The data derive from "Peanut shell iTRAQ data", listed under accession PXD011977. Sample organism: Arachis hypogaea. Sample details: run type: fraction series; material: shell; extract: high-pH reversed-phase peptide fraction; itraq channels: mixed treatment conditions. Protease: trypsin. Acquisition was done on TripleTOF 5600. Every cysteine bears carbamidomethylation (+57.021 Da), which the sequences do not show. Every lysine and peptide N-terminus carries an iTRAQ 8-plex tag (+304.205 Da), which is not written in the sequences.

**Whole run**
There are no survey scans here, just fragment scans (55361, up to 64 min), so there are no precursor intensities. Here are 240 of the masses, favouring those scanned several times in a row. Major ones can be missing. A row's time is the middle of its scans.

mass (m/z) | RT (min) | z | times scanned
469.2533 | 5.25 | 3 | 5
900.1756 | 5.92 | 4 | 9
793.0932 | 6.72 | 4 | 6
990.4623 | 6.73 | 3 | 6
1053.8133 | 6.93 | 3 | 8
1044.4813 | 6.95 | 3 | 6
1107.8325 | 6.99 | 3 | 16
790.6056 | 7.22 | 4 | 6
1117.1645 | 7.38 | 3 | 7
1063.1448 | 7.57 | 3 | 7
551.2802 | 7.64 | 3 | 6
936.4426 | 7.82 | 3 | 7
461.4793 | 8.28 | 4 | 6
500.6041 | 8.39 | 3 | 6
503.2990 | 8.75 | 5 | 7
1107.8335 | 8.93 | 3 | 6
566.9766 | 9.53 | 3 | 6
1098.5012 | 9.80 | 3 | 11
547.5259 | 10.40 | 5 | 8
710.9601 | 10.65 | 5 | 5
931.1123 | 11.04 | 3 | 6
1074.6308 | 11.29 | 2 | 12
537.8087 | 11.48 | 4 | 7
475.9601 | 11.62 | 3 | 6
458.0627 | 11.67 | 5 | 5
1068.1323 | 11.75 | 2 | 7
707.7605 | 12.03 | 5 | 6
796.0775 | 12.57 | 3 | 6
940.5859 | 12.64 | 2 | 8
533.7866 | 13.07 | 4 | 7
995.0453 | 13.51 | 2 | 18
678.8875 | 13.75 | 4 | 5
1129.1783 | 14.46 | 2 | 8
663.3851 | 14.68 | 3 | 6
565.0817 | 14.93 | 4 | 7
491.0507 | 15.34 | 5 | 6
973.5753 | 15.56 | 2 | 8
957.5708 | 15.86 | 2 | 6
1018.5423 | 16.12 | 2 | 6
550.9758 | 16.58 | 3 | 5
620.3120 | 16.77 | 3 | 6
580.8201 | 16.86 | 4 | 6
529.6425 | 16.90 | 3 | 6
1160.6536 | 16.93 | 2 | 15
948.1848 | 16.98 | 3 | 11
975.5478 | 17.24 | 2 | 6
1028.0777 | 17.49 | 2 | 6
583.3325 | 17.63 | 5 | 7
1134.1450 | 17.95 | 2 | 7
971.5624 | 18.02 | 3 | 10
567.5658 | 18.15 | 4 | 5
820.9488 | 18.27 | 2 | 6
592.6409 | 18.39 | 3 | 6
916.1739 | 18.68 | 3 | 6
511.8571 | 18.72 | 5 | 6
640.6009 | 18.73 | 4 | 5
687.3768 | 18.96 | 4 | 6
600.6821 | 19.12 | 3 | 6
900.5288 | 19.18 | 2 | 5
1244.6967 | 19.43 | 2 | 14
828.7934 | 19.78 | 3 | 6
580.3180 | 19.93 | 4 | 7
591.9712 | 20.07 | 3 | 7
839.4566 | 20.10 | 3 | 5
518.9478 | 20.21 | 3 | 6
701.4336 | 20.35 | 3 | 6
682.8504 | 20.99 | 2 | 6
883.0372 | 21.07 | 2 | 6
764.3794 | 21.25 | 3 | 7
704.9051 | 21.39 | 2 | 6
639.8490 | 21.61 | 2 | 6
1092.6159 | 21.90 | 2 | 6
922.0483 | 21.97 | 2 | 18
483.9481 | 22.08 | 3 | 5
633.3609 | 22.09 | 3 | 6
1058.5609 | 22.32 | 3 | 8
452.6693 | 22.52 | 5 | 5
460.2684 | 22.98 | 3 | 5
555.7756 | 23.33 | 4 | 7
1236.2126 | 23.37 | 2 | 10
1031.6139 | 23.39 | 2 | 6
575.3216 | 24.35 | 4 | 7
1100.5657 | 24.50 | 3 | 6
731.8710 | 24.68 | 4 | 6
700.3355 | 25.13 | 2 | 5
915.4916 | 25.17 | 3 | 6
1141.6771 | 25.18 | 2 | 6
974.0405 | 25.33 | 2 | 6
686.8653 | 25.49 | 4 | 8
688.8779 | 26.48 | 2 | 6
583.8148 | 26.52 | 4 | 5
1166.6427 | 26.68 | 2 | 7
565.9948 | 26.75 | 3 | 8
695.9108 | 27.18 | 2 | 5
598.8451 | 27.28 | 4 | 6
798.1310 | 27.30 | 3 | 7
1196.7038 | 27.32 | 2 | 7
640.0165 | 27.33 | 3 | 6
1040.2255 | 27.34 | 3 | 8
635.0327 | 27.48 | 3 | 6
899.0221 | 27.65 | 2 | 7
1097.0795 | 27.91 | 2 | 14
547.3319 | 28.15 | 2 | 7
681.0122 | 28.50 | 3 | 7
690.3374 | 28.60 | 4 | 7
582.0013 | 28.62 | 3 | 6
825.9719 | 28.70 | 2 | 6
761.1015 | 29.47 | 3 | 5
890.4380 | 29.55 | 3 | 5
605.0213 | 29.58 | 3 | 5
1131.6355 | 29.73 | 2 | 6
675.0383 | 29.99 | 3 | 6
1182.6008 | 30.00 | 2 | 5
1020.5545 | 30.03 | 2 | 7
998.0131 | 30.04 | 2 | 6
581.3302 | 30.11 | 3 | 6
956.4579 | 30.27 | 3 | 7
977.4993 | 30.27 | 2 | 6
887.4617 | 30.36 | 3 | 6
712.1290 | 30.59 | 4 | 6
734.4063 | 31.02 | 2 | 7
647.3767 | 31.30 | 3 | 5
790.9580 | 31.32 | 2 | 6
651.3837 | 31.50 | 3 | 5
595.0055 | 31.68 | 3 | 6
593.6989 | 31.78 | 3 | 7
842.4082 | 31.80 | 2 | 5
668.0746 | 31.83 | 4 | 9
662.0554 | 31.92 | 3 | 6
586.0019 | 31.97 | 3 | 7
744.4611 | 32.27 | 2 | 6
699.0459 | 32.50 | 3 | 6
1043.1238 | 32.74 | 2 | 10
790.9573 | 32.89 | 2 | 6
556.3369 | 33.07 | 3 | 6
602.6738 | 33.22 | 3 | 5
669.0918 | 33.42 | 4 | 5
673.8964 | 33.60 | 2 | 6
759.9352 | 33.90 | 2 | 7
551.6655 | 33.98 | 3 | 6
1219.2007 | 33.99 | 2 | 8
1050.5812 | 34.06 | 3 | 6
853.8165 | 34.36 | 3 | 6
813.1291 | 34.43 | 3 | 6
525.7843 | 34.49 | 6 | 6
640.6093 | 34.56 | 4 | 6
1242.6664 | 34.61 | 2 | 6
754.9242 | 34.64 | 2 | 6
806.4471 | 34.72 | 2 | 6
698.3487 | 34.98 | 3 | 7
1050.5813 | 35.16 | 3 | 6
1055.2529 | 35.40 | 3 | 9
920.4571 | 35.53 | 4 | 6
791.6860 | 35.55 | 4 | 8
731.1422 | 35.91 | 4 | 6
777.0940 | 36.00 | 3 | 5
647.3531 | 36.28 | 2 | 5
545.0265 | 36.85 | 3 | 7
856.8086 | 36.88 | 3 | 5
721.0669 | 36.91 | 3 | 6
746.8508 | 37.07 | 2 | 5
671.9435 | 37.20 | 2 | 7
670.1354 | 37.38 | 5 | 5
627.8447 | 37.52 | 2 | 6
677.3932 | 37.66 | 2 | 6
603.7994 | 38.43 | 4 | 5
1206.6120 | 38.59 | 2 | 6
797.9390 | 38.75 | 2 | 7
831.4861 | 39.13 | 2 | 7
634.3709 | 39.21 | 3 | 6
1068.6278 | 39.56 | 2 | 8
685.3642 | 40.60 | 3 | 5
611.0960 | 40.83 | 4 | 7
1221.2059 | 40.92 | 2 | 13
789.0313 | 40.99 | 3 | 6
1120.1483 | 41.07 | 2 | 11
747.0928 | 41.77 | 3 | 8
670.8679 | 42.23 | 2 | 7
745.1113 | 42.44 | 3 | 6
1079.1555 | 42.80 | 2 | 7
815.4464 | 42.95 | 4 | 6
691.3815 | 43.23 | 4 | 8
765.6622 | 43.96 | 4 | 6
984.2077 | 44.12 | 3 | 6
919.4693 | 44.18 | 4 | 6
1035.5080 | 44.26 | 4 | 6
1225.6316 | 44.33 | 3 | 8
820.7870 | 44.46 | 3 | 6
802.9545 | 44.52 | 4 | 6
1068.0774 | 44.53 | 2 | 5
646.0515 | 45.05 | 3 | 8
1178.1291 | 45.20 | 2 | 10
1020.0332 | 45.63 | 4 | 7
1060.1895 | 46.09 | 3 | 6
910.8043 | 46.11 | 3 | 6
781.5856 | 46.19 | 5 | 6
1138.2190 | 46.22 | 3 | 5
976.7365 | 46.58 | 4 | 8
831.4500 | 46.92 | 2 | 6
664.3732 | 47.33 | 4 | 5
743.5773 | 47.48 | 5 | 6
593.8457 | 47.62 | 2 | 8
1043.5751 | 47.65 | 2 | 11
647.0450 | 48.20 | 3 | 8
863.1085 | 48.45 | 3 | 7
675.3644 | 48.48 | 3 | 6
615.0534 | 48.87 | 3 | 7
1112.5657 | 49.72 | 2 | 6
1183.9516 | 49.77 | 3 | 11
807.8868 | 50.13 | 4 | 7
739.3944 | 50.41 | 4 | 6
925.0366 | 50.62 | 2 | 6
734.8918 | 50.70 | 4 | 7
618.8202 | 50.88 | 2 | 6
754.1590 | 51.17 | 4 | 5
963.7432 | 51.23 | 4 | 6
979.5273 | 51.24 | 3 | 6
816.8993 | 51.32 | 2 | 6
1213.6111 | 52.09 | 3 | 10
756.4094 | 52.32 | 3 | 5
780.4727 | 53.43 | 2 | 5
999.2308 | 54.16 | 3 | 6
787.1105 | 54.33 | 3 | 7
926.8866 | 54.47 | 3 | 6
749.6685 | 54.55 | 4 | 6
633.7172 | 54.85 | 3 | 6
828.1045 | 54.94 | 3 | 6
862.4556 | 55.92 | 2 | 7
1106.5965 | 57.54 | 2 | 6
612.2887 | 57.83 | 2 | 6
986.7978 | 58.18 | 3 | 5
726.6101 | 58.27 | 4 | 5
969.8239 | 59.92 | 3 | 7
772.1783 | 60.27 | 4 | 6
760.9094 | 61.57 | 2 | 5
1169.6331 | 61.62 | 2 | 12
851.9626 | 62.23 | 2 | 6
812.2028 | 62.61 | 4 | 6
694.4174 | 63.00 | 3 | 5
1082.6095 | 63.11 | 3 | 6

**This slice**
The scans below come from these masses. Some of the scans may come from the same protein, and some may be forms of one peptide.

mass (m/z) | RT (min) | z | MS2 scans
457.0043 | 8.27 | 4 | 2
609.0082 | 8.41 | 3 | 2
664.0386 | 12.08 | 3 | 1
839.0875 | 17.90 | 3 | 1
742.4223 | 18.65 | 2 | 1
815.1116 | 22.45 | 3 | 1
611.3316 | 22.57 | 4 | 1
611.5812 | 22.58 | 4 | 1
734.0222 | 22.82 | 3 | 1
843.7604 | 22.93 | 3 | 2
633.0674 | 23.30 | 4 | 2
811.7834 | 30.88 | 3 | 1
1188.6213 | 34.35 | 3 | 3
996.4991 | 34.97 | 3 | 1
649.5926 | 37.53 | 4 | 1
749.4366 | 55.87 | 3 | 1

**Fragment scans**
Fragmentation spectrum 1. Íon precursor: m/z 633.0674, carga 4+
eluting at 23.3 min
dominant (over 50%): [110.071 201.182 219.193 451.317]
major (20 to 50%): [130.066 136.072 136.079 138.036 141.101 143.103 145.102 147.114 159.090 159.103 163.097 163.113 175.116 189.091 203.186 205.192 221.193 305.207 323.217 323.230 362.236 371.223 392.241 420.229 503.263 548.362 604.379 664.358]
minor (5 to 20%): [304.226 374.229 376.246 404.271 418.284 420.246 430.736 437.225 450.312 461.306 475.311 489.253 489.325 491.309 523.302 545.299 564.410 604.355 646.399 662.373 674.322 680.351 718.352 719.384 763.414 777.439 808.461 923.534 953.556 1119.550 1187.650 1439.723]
Candidate: WLHLNTEQQDEITNPSGSR
Assignment confidence: highly likely
Protein: SLH domain-containing protein (Ahy_B05g073956, A0A444YXI4)
Annotated peaks: immonium H = 110.071; b_3²⁺ = 371.223; y_5 = 503.263; b_2 = 604.379; y_7 = 718.352; b_9-NH3²⁺ = 719.384

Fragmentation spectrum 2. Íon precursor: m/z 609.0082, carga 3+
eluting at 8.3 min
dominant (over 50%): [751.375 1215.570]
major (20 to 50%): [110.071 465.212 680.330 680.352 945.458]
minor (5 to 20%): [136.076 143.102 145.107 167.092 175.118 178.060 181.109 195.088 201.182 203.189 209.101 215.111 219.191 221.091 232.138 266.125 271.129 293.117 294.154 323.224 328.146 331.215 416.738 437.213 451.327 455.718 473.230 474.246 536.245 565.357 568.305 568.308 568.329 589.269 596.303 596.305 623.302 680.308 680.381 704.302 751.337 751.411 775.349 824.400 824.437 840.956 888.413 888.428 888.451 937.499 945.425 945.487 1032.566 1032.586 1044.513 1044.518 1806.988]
Candidate: LREEAEVENK
Assignment confidence: highly likely
Protein: SLH domain-containing protein (Ahy_B05g073956, A0A444YXI4)
Annotated peaks: b_4²⁺ = 416.738; y_1 = 451.327; y_2 = 565.357; b_6 = 1032.566

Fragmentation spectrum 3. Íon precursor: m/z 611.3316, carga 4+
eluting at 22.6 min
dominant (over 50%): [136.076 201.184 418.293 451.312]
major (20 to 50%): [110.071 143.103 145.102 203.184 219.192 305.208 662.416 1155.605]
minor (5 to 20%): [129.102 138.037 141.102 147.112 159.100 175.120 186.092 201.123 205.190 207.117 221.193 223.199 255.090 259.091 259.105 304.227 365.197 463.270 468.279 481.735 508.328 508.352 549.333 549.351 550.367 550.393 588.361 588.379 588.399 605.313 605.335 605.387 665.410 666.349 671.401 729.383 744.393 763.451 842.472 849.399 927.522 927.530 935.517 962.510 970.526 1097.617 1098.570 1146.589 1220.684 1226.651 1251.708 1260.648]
Candidate: SAHELQQGAVEFGYAVK
Assignment confidence: almost certain
Protein: a variant or close relative of SLH domain-containing protein (Ahy_B05g073956, A0A444YXI4)
Annotated peaks: immonium H = 110.071; immonium Y = 136.076; b_4²⁺ = 365.197; y_1 = 451.312; y_2 = 550.393; b_9-NH3²⁺ = 605.313; b_4 = 729.383; b_5 = 842.472; b_6 = 970.526; b_7 = 1098.570; b_8 = 1155.605; b_9 = 1226.651

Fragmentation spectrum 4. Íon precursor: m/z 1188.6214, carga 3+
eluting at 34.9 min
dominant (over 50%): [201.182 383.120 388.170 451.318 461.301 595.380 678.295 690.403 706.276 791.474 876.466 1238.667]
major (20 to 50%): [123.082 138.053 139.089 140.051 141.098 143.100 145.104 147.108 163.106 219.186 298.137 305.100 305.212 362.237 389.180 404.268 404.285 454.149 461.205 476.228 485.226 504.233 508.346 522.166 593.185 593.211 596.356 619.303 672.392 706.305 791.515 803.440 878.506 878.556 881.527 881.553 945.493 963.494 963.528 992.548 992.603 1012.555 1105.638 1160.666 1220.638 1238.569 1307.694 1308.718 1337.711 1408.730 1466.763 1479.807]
Candidate: GVTQGESFGAVESVKATSDINSPVSGK
Assignment confidence: almost certain
Protein: Glycine cleavage system H protein (Ahy_A04g020187, A0A445DHE6)
Annotated peaks: cleaved tag = 305.212; b_1 = 362.237; y_1 = 451.318; b_2 = 461.301; y_2 = 508.346; y_3 = 595.380; b_4-H2O = 672.392; b_4 = 690.403; b_6 = 876.466; b_7-H2O = 945.493; b_7 = 963.494; y_7 = 992.548; y_8 = 1105.638; b_10-H2O = 1220.638; y_10 = 1307.694; b_11 = 1337.711; b_12 = 1466.763; y_12 = 1479.807

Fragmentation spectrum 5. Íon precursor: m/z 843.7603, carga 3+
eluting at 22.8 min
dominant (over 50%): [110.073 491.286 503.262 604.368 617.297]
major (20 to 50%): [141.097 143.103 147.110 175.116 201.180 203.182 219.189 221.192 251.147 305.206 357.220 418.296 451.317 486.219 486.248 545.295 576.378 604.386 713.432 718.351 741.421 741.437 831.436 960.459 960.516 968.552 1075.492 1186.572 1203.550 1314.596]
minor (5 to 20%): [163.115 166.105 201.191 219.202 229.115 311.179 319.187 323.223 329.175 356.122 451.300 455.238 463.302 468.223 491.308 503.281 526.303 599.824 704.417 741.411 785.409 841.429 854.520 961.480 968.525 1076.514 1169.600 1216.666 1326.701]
Same neutral mass as scan 1, in a different charge state. Recurring here: scan 1's b_2, y_5 and y_7.
Candidate: WLHLNTEQQDEITNPSGSR
Assignment confidence: almost certain
Protein: SLH domain-containing protein (Ahy_B05g073956, A0A444YXI4)
Annotated peaks: immonium H = 110.073; y_1 = 175.116; internal-LH = 251.147; a_1 = 463.302; y_5-NH3 = 486.219; b_1 = 491.286; y_5 = 503.262; b_6-H2O²⁺ = 526.303; a_2 = 576.378; b_7²⁺ = 599.824; b_2 = 604.368; y_6 = 617.297; a_3 = 713.432; y_7 = 718.351; b_3 = 741.437; b_10²⁺ = 785.409; y_8 = 831.436; b_4 = 854.520; y_9 = 960.459; b_5 = 968.552; y_10 = 1075.492; y_11 = 1203.550; y_12-NH3 = 1314.596; b_8 = 1326.701

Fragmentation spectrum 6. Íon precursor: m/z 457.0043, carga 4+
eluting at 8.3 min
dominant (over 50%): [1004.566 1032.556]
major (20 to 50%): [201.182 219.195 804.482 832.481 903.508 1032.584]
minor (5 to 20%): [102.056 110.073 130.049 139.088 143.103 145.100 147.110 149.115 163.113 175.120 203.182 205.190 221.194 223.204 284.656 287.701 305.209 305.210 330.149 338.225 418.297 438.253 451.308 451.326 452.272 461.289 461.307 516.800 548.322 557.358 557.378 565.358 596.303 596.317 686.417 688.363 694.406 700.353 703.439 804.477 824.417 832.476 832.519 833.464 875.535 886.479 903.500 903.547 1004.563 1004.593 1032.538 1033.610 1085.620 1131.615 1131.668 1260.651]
Same neutral mass as scan 2, at another charge and at about the same time. Recurring here: that scan's b_6, y_1 and y_2.
Candidate: LREEAEVENK
Assignment confidence: almost certain
Protein: SLH domain-containing protein (Ahy_B05g073956, A0A444YXI4)
Annotated peaks: immonium E = 102.056; b_2²⁺ = 287.701; cleaved tag = 305.210; b_1 = 418.297; y_1 = 451.326; b_5²⁺ = 452.272; b_2-NH3 = 557.378; y_2 = 565.358; b_3-NH3 = 686.417; y_3 = 694.406; b_3 = 703.439; a_4 = 804.482; b_4 = 832.481; b_5-NH3 = 886.479; b_5 = 903.508; a_6 = 1004.563; b_6 = 1032.556; b_7 = 1131.615; b_8 = 1260.651

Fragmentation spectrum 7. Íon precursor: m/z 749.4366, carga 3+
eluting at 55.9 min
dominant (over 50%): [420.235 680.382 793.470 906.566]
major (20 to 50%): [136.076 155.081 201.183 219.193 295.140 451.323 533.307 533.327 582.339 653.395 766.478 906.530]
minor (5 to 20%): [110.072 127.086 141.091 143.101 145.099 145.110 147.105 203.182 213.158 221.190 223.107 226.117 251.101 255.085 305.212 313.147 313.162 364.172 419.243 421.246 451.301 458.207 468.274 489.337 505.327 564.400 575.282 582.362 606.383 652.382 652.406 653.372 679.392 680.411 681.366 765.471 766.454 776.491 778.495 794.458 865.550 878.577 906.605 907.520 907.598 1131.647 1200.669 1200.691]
Candidate: DIFLLPGASYVLAMK
Assignment confidence: almost certain
Protein: RRM domain-containing protein (Ahy_B05g074493, A0A444YZ31)
Annotated peaks: internal-PG-CO = 127.086; immonium Y = 136.076; internal-PG = 155.081; internal-VL = 213.158; internal-SY-CO = 223.107; internal-PGA = 226.117; internal-SY = 251.101; cleaved tag = 305.212; b_1 = 420.235; y_1 = 451.323; a_2 = 505.327; b_2 = 533.327; internal-PGASYV = 575.282; y_2 = 582.362; a_3 = 652.406; y_3 = 653.395; b_3 = 680.382; y_4 = 766.478; b_4 = 793.470; y_5 = 865.550; b_5 = 906.566; b_9-H2O = 1200.691

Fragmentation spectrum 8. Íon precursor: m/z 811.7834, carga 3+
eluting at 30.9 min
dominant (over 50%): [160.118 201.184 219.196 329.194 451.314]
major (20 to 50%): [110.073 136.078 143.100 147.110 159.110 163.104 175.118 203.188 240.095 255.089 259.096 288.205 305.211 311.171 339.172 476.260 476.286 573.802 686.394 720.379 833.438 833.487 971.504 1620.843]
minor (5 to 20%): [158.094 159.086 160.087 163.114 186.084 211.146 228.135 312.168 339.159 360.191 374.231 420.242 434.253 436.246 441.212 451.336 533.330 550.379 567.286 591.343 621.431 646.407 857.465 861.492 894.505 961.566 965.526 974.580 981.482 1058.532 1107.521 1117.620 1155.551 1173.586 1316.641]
Candidate: SAQELQQGAVEFGYAVK
Assignment confidence: highly likely
Protein: SLH domain-containing protein (Ahy_B05g073956, A0A444YXI4)
Annotated peaks: immonium Y = 136.078; cleaved tag = 305.211; y_1 = 451.314; y_2 = 550.379; b_3 = 591.343; y_3 = 621.431; b_4 = 720.379; y_13²⁺ = 857.465; y_7 = 1117.620

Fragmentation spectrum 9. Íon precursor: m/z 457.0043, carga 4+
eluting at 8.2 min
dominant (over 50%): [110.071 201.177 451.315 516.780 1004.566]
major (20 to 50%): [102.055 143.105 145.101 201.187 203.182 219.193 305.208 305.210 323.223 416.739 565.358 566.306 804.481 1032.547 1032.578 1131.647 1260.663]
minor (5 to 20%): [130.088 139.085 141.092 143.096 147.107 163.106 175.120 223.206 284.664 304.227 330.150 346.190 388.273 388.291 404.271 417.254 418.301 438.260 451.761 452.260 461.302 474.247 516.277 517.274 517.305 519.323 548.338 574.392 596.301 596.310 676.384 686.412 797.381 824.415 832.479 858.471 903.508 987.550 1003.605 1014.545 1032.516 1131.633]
The same precursor as scan 6 and at about the same time. The peaks in common include scan 6's b_4, b_5, b_5²⁺, b_6, b_7, b_8, y_1 and y_2.
Candidate: LREEAEVENK
Assignment confidence: almost certain
Protein: SLH domain-containing protein (Ahy_B05g073956, A0A444YXI4)
Annotated peaks: immonium E = 102.055; cleaved tag = 305.210; b_4²⁺ = 416.739; y_1 = 451.315; b_5²⁺ = 452.260; b_6²⁺ = 516.780; y_2-NH3 = 548.338; y_2 = 565.358; b_7²⁺ = 566.306; b_2 = 574.392; y_3-H2O = 676.384; b_3-NH3 = 686.412; a_4 = 804.481; b_4 = 832.479; b_5 = 903.508; a_6 = 1004.566; b_6-H2O = 1014.545; b_6 = 1032.547; b_7 = 1131.633; b_8 = 1260.663

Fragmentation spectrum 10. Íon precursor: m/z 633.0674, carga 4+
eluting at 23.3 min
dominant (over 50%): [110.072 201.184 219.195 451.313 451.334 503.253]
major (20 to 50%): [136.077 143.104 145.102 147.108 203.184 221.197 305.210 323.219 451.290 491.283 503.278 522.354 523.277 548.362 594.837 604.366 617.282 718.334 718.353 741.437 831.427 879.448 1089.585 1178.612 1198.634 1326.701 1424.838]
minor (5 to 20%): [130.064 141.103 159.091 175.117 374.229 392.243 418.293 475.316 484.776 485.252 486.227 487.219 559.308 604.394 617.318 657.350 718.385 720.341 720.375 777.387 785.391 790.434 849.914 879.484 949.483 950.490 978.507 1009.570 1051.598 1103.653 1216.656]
The same precursor as scan 1 and at about the same time. Shared peaks include scan 1's b_2, y_5 and y_7.
Candidate: WLHLNTEQQDEITNPSGSR
Assignment confidence: almost certain
Protein: SLH domain-containing protein (Ahy_B05g073956, A0A444YXI4)
Annotated peaks: immonium H = 110.072; immonium W = 159.091; y_1 = 175.117; cleaved tag = 305.210; b_5²⁺ = 484.776; y_5-H2O = 485.252; y_5-NH3 = 486.227; b_1 = 491.283; y_5 = 503.253; b_2 = 604.366; y_6 = 617.282; y_7 = 718.353; b_3 = 741.437; b_10²⁺ = 785.391; y_8 = 831.427; b_11²⁺ = 849.914; b_6-H2O = 1051.598; b_7 = 1198.634; b_8 = 1326.701

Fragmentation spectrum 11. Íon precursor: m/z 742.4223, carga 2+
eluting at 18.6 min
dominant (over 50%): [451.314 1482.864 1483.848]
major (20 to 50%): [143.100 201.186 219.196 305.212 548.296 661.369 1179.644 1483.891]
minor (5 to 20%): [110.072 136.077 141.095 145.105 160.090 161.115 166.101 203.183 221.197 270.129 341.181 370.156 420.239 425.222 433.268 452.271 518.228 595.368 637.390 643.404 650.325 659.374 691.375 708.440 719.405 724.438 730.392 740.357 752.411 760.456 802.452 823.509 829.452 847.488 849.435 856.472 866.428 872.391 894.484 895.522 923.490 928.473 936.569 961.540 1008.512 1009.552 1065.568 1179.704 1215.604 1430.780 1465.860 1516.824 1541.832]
Candidate: QDLVSWK
Assignment confidence: almost certain
Protein: SLH domain-containing protein (Ahy_B05g073956, A0A444YXI4)
Annotated peaks: cleaved tag = 305.212; b_1 = 433.268; y_1 = 451.314; b_2 = 548.296; y_2 = 637.390; b_3 = 661.369; y_3 = 724.438; b_4 = 760.456; y_4 = 823.509; b_5-H2O = 829.452; b_5 = 847.488; y_5 = 936.569

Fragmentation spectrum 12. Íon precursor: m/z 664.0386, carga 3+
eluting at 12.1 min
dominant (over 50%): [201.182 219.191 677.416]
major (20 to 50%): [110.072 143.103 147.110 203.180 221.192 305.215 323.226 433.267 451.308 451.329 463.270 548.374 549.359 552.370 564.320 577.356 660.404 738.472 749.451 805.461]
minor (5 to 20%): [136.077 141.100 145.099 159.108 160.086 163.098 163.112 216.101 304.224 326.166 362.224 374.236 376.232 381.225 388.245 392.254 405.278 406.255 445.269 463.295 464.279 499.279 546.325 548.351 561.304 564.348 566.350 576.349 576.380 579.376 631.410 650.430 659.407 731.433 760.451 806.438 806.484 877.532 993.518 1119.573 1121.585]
Candidate: TGTLTTNQMSVTK
Assignment confidence: highly likely
Protein: P-type Ca(2+) transporter (Ahy_A06g026061, A0A445CJB1)
Annotated peaks: b_1 = 406.255; b_2-H2O = 445.269; y_6²⁺ = 499.279; b_3-H2O = 546.325; y_2 = 552.370; b_3 = 564.320; b_4-H2O = 659.407; b_4 = 677.416; y_4 = 738.472; b_5-H2O = 760.451

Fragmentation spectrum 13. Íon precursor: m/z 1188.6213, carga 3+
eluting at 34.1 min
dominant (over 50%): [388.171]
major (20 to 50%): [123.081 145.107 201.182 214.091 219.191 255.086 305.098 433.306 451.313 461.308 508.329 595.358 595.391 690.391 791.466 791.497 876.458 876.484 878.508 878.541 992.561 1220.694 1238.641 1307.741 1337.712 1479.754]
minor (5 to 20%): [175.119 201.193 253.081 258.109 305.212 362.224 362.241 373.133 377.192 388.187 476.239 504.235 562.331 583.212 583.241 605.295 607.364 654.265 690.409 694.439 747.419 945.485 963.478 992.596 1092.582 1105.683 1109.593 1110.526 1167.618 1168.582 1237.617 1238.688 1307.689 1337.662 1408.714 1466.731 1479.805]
The same precursor as scan 4. Shared peaks include that scan's b_4, b_6, b_11, b_12, y_1, y_7, y_10 and y_12.
Candidate: GVTQGESFGAVESVKATSDINSPVSGK
Assignment confidence: almost certain
Protein: Glycine cleavage system H protein (Ahy_A04g020187, A0A445DHE6)
Annotated peaks: cleaved tag = 305.212; b_1 = 362.241; a_2 = 433.306; y_1 = 451.313; b_2 = 461.308; b_4 = 690.409; y_4 = 694.439; b_5 = 747.419; y_5 = 791.497; b_6 = 876.484; y_6 = 878.541; b_7-H2O = 945.485; y_7 = 992.561; b_8-H2O = 1092.582; b_9 = 1167.618; y_9 = 1220.694; b_10 = 1238.641; y_10 = 1307.689; b_11 = 1337.712; b_12 = 1466.731; y_12 = 1479.805

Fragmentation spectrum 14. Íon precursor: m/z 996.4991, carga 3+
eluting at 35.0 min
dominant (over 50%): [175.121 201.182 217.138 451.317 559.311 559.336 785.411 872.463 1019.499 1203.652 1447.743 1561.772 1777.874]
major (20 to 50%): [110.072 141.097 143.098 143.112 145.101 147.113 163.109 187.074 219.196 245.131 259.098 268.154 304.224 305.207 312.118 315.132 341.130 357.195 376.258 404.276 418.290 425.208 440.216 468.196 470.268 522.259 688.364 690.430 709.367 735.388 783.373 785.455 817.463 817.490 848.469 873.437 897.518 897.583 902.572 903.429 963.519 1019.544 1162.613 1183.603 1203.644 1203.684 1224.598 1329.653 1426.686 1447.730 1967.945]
Candidate: RDIQLSADEDGGPFYFSPESPLSR
Assignment confidence: highly likely
Protein: SLH domain-containing protein (Ahy_B05g073956, A0A444YXI4)
Annotated peaks: y_1 = 175.121; y_5 = 559.311; y_6 = 688.364; y_7 = 785.411; b_4 = 817.490; y_8 = 872.463; y_9 = 1019.499; b_8 = 1203.652; y_11 = 1329.653; y_12 = 1426.686; b_10 = 1447.730; b_12 = 1561.772

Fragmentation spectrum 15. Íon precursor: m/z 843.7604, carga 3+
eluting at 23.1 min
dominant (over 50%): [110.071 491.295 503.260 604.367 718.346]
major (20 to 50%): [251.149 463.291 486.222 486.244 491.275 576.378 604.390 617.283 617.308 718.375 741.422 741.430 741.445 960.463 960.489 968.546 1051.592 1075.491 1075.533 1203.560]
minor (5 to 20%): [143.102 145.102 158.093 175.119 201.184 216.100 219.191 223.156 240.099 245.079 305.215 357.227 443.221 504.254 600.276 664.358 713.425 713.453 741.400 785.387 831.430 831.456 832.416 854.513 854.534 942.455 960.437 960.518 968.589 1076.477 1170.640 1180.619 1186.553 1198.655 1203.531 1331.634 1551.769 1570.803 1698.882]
Same precursor as scan 5 and at about the same time. Recurring here: that scan's y_1, y_5, y_6, y_7, y_8, y_9, y_10 and y_11.
Candidate: WLHLNTEQQDEITNPSGSR
Assignment confidence: almost certain
Protein: SLH domain-containing protein (Ahy_B05g073956, A0A444YXI4)
Annotated peaks: immonium H = 110.071; y_1-NH3 = 158.093; y_1 = 175.119; internal-LH-CO = 223.156; internal-LH = 251.149; a_1 = 463.291; y_5-NH3 = 486.222; b_1 = 491.295; y_5 = 503.260; a_2 = 576.378; y_6-NH3 = 600.276; b_2 = 604.367; y_6 = 617.308; a_3 = 713.453; y_7 = 718.346; b_3 = 741.430; b_10²⁺ = 785.387; y_8 = 831.430; b_4 = 854.513; y_9-H2O = 942.455; y_9 = 960.463; b_5 = 968.546; b_6-H2O = 1051.592; y_10 = 1075.491; b_7-H2O = 1180.619; y_11-NH3 = 1186.553; b_7 = 1198.655; y_11 = 1203.560; y_12 = 1331.634; b_10-H2O = 1551.769

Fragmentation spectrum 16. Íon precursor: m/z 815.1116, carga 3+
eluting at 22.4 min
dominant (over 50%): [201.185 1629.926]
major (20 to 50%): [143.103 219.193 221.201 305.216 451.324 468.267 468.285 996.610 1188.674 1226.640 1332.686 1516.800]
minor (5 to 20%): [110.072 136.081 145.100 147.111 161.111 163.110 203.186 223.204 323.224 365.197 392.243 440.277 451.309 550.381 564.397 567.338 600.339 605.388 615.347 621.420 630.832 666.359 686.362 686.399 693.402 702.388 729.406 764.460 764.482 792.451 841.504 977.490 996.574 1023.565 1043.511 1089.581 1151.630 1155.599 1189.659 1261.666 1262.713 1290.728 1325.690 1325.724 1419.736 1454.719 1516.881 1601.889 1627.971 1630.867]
Candidate: SAHELQQGAVEFGYAVK as its M+1 isotope
Assignment confidence: almost certain
Protein: a variant or close relative of SLH domain-containing protein (Ahy_B05g073956, A0A444YXI4)
Annotated peaks: immonium H = 110.072; b_4²⁺ = 365.197; b_1 = 392.243; y_1 = 451.324; y_2 = 550.381; b_3 = 600.339; y_3 = 621.420; y_5 = 841.504; b_8 = 1155.599; b_9 = 1226.640; b_10 = 1325.724

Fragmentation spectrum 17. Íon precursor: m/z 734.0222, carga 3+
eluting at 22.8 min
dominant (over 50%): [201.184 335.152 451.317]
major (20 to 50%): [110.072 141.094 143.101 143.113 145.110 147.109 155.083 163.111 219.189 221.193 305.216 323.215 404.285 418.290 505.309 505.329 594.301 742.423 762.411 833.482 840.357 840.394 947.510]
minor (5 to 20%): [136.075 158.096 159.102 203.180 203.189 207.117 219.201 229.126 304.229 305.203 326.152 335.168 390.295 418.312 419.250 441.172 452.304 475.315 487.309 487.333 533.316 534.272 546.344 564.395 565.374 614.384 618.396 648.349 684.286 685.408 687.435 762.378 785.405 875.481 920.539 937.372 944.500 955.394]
Candidate: LSISAGSPGGNN(+0.98)GVSFDCR
Assignment confidence: more likely than not
Protein: RRM domain-containing protein (Ahy_B05g074493, A0A444YZ31), if the peptide is right
Annotated peaks: y_2 = 335.152; a_1 = 390.295; b_1 = 418.290; b_2-H2O = 487.309; b_2 = 505.329; y_5 = 684.286; b_4-H2O = 687.435; y_7 = 840.357; b_7 = 920.539; y_8-H2O = 937.372; y_8 = 955.394

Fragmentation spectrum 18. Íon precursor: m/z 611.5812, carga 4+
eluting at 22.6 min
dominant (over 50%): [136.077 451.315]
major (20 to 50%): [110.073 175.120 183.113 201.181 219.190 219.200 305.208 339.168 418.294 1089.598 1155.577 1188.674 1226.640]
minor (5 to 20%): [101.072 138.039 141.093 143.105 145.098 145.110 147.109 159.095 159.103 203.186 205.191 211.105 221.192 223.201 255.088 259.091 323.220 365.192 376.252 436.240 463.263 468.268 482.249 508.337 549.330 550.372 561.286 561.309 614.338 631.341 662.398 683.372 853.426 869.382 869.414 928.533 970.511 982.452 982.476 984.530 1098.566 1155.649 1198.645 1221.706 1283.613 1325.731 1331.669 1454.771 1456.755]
Candidate: SAHELQQGAVEFGYAVK as its M+1 isotope
Assignment confidence: about even
Protein: a variant or close relative of SLH domain-containing protein (Ahy_B05g073956, A0A444YXI4), if the peptide is right
Annotated peaks: immonium Q = 101.072; immonium H = 110.073; immonium Y = 136.077; cleaved tag = 305.208; b_4²⁺ = 365.192; y_1 = 451.315; y_2 = 550.372; b_6 = 970.511; b_7 = 1098.566; b_8 = 1155.577; y_8-H2O = 1198.645; b_9 = 1226.640; b_10 = 1325.731; b_11 = 1454.771

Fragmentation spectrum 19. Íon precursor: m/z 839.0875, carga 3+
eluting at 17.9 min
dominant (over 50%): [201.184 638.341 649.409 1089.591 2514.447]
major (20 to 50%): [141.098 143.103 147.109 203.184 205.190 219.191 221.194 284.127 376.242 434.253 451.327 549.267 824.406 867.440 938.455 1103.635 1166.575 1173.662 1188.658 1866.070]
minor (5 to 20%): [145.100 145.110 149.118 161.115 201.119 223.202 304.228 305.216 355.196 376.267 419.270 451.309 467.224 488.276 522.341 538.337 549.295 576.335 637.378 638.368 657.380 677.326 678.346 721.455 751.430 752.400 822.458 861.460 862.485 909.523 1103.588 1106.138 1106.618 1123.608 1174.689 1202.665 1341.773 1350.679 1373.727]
Candidate: EN(+0.98)QFNVEPGNTLDDDAK
Assignment confidence: more likely than not
Close rivals: ENQ(+0.98)FNVEPGNTLDDDAK - less likely
Protein: SLH domain-containing protein (Ahy_B05g073956, A0A444YXI4)
Annotated peaks (top candidate): b_1 = 434.253; y_1 = 451.309; y_3 = 637.378; y_4 = 752.400; b_4 = 824.406; y_5 = 867.440; b_5 = 938.455; b_7 = 1166.575

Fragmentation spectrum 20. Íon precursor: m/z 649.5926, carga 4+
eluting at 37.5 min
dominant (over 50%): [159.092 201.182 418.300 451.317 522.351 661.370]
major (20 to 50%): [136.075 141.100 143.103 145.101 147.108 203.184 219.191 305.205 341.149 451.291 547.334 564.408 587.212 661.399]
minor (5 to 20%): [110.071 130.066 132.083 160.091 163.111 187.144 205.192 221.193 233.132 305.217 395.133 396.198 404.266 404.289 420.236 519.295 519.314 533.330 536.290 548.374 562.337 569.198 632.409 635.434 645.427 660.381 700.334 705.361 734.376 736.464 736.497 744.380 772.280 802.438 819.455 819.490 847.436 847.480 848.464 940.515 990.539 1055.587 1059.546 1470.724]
Candidate: IENWPAGDMDANLQTIAK
Assignment confidence: highly likely
Protein: P-type Ca(2+) transporter (Ahy_A06g026061, A0A445CJB1)
Annotated peaks: immonium W = 159.092; b_1 = 418.300; y_1 = 451.317; y_2 = 522.351; b_2 = 547.334; internal-PAGDMD = 587.212; y_3 = 635.434; b_3 = 661.370; y_4 = 736.497

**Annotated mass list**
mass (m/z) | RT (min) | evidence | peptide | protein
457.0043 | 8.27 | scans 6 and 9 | LREEAEVENK | SLH domain-containing protein (A0A444YXI4)
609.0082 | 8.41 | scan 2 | LREEAEVENK | SLH domain-containing protein (A0A444YXI4)
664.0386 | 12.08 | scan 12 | TGTLTTNQMSVTK | P-type Ca(2+) transporter (A0A445CJB1)
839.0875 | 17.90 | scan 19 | EN(+0.98)QFNVEPGNTLDDDAK (site uncertain) | SLH domain-containing protein (A0A444YXI4)
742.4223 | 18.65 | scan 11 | QDLVSWK | SLH domain-containing protein (A0A444YXI4)
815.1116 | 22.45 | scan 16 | SAHELQQGAVEFGYAVK as its M+1 isotope | a variant or close relative of SLH domain-containing protein (A0A444YXI4)
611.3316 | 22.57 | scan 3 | SAHELQQGAVEFGYAVK | a variant or close relative of SLH domain-containing protein (A0A444YXI4)
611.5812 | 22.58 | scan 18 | SAHELQQGAVEFGYAVK as its M+1 isotope (uncertain) | a variant or close relative of SLH domain-containing protein (A0A444YXI4), if the peptide is right
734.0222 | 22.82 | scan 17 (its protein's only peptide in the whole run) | LSISAGSPGGNN(+0.98)GVSFDCR (uncertain) | RRM domain-containing protein (A0A444YZ31), if the peptide is right (rests on one peptide)
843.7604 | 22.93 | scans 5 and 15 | WLHLNTEQQDEITNPSGSR | SLH domain-containing protein (A0A444YXI4)
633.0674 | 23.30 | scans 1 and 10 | WLHLNTEQQDEITNPSGSR | SLH domain-containing protein (A0A444YXI4)
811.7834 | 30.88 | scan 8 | SAQELQQGAVEFGYAVK | SLH domain-containing protein (A0A444YXI4)
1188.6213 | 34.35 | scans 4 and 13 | GVTQGESFGAVESVKATSDINSPVSGK | Glycine cleavage system H protein (A0A445DHE6)
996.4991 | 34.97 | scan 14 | RDIQLSADEDGGPFYFSPESPLSR | SLH domain-containing protein (A0A444YXI4)
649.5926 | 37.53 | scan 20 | IENWPAGDMDANLQTIAK | P-type Ca(2+) transporter (A0A445CJB1)
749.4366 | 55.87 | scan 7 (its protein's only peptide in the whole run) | DIFLLPGASYVLAMK | RRM domain-containing protein (A0A444YZ31) (rests on one peptide)

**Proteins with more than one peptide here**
- Scans 1, 2, 3, 5, 6, 8, 9, 10, 11, 14, 15, 16 and 19: 7 peptides of SLH domain-containing protein (Ahy_B05g073956, A0A444YXI4) or of its close relatives. Scan 18 may belong here too.
- Scans 12 and 20: 2 peptides of P-type Ca(2+) transporter (Ahy_A06g026061, A0A445CJB1). These scans cover residues 386-398 and 426-443 of its 1062 residues.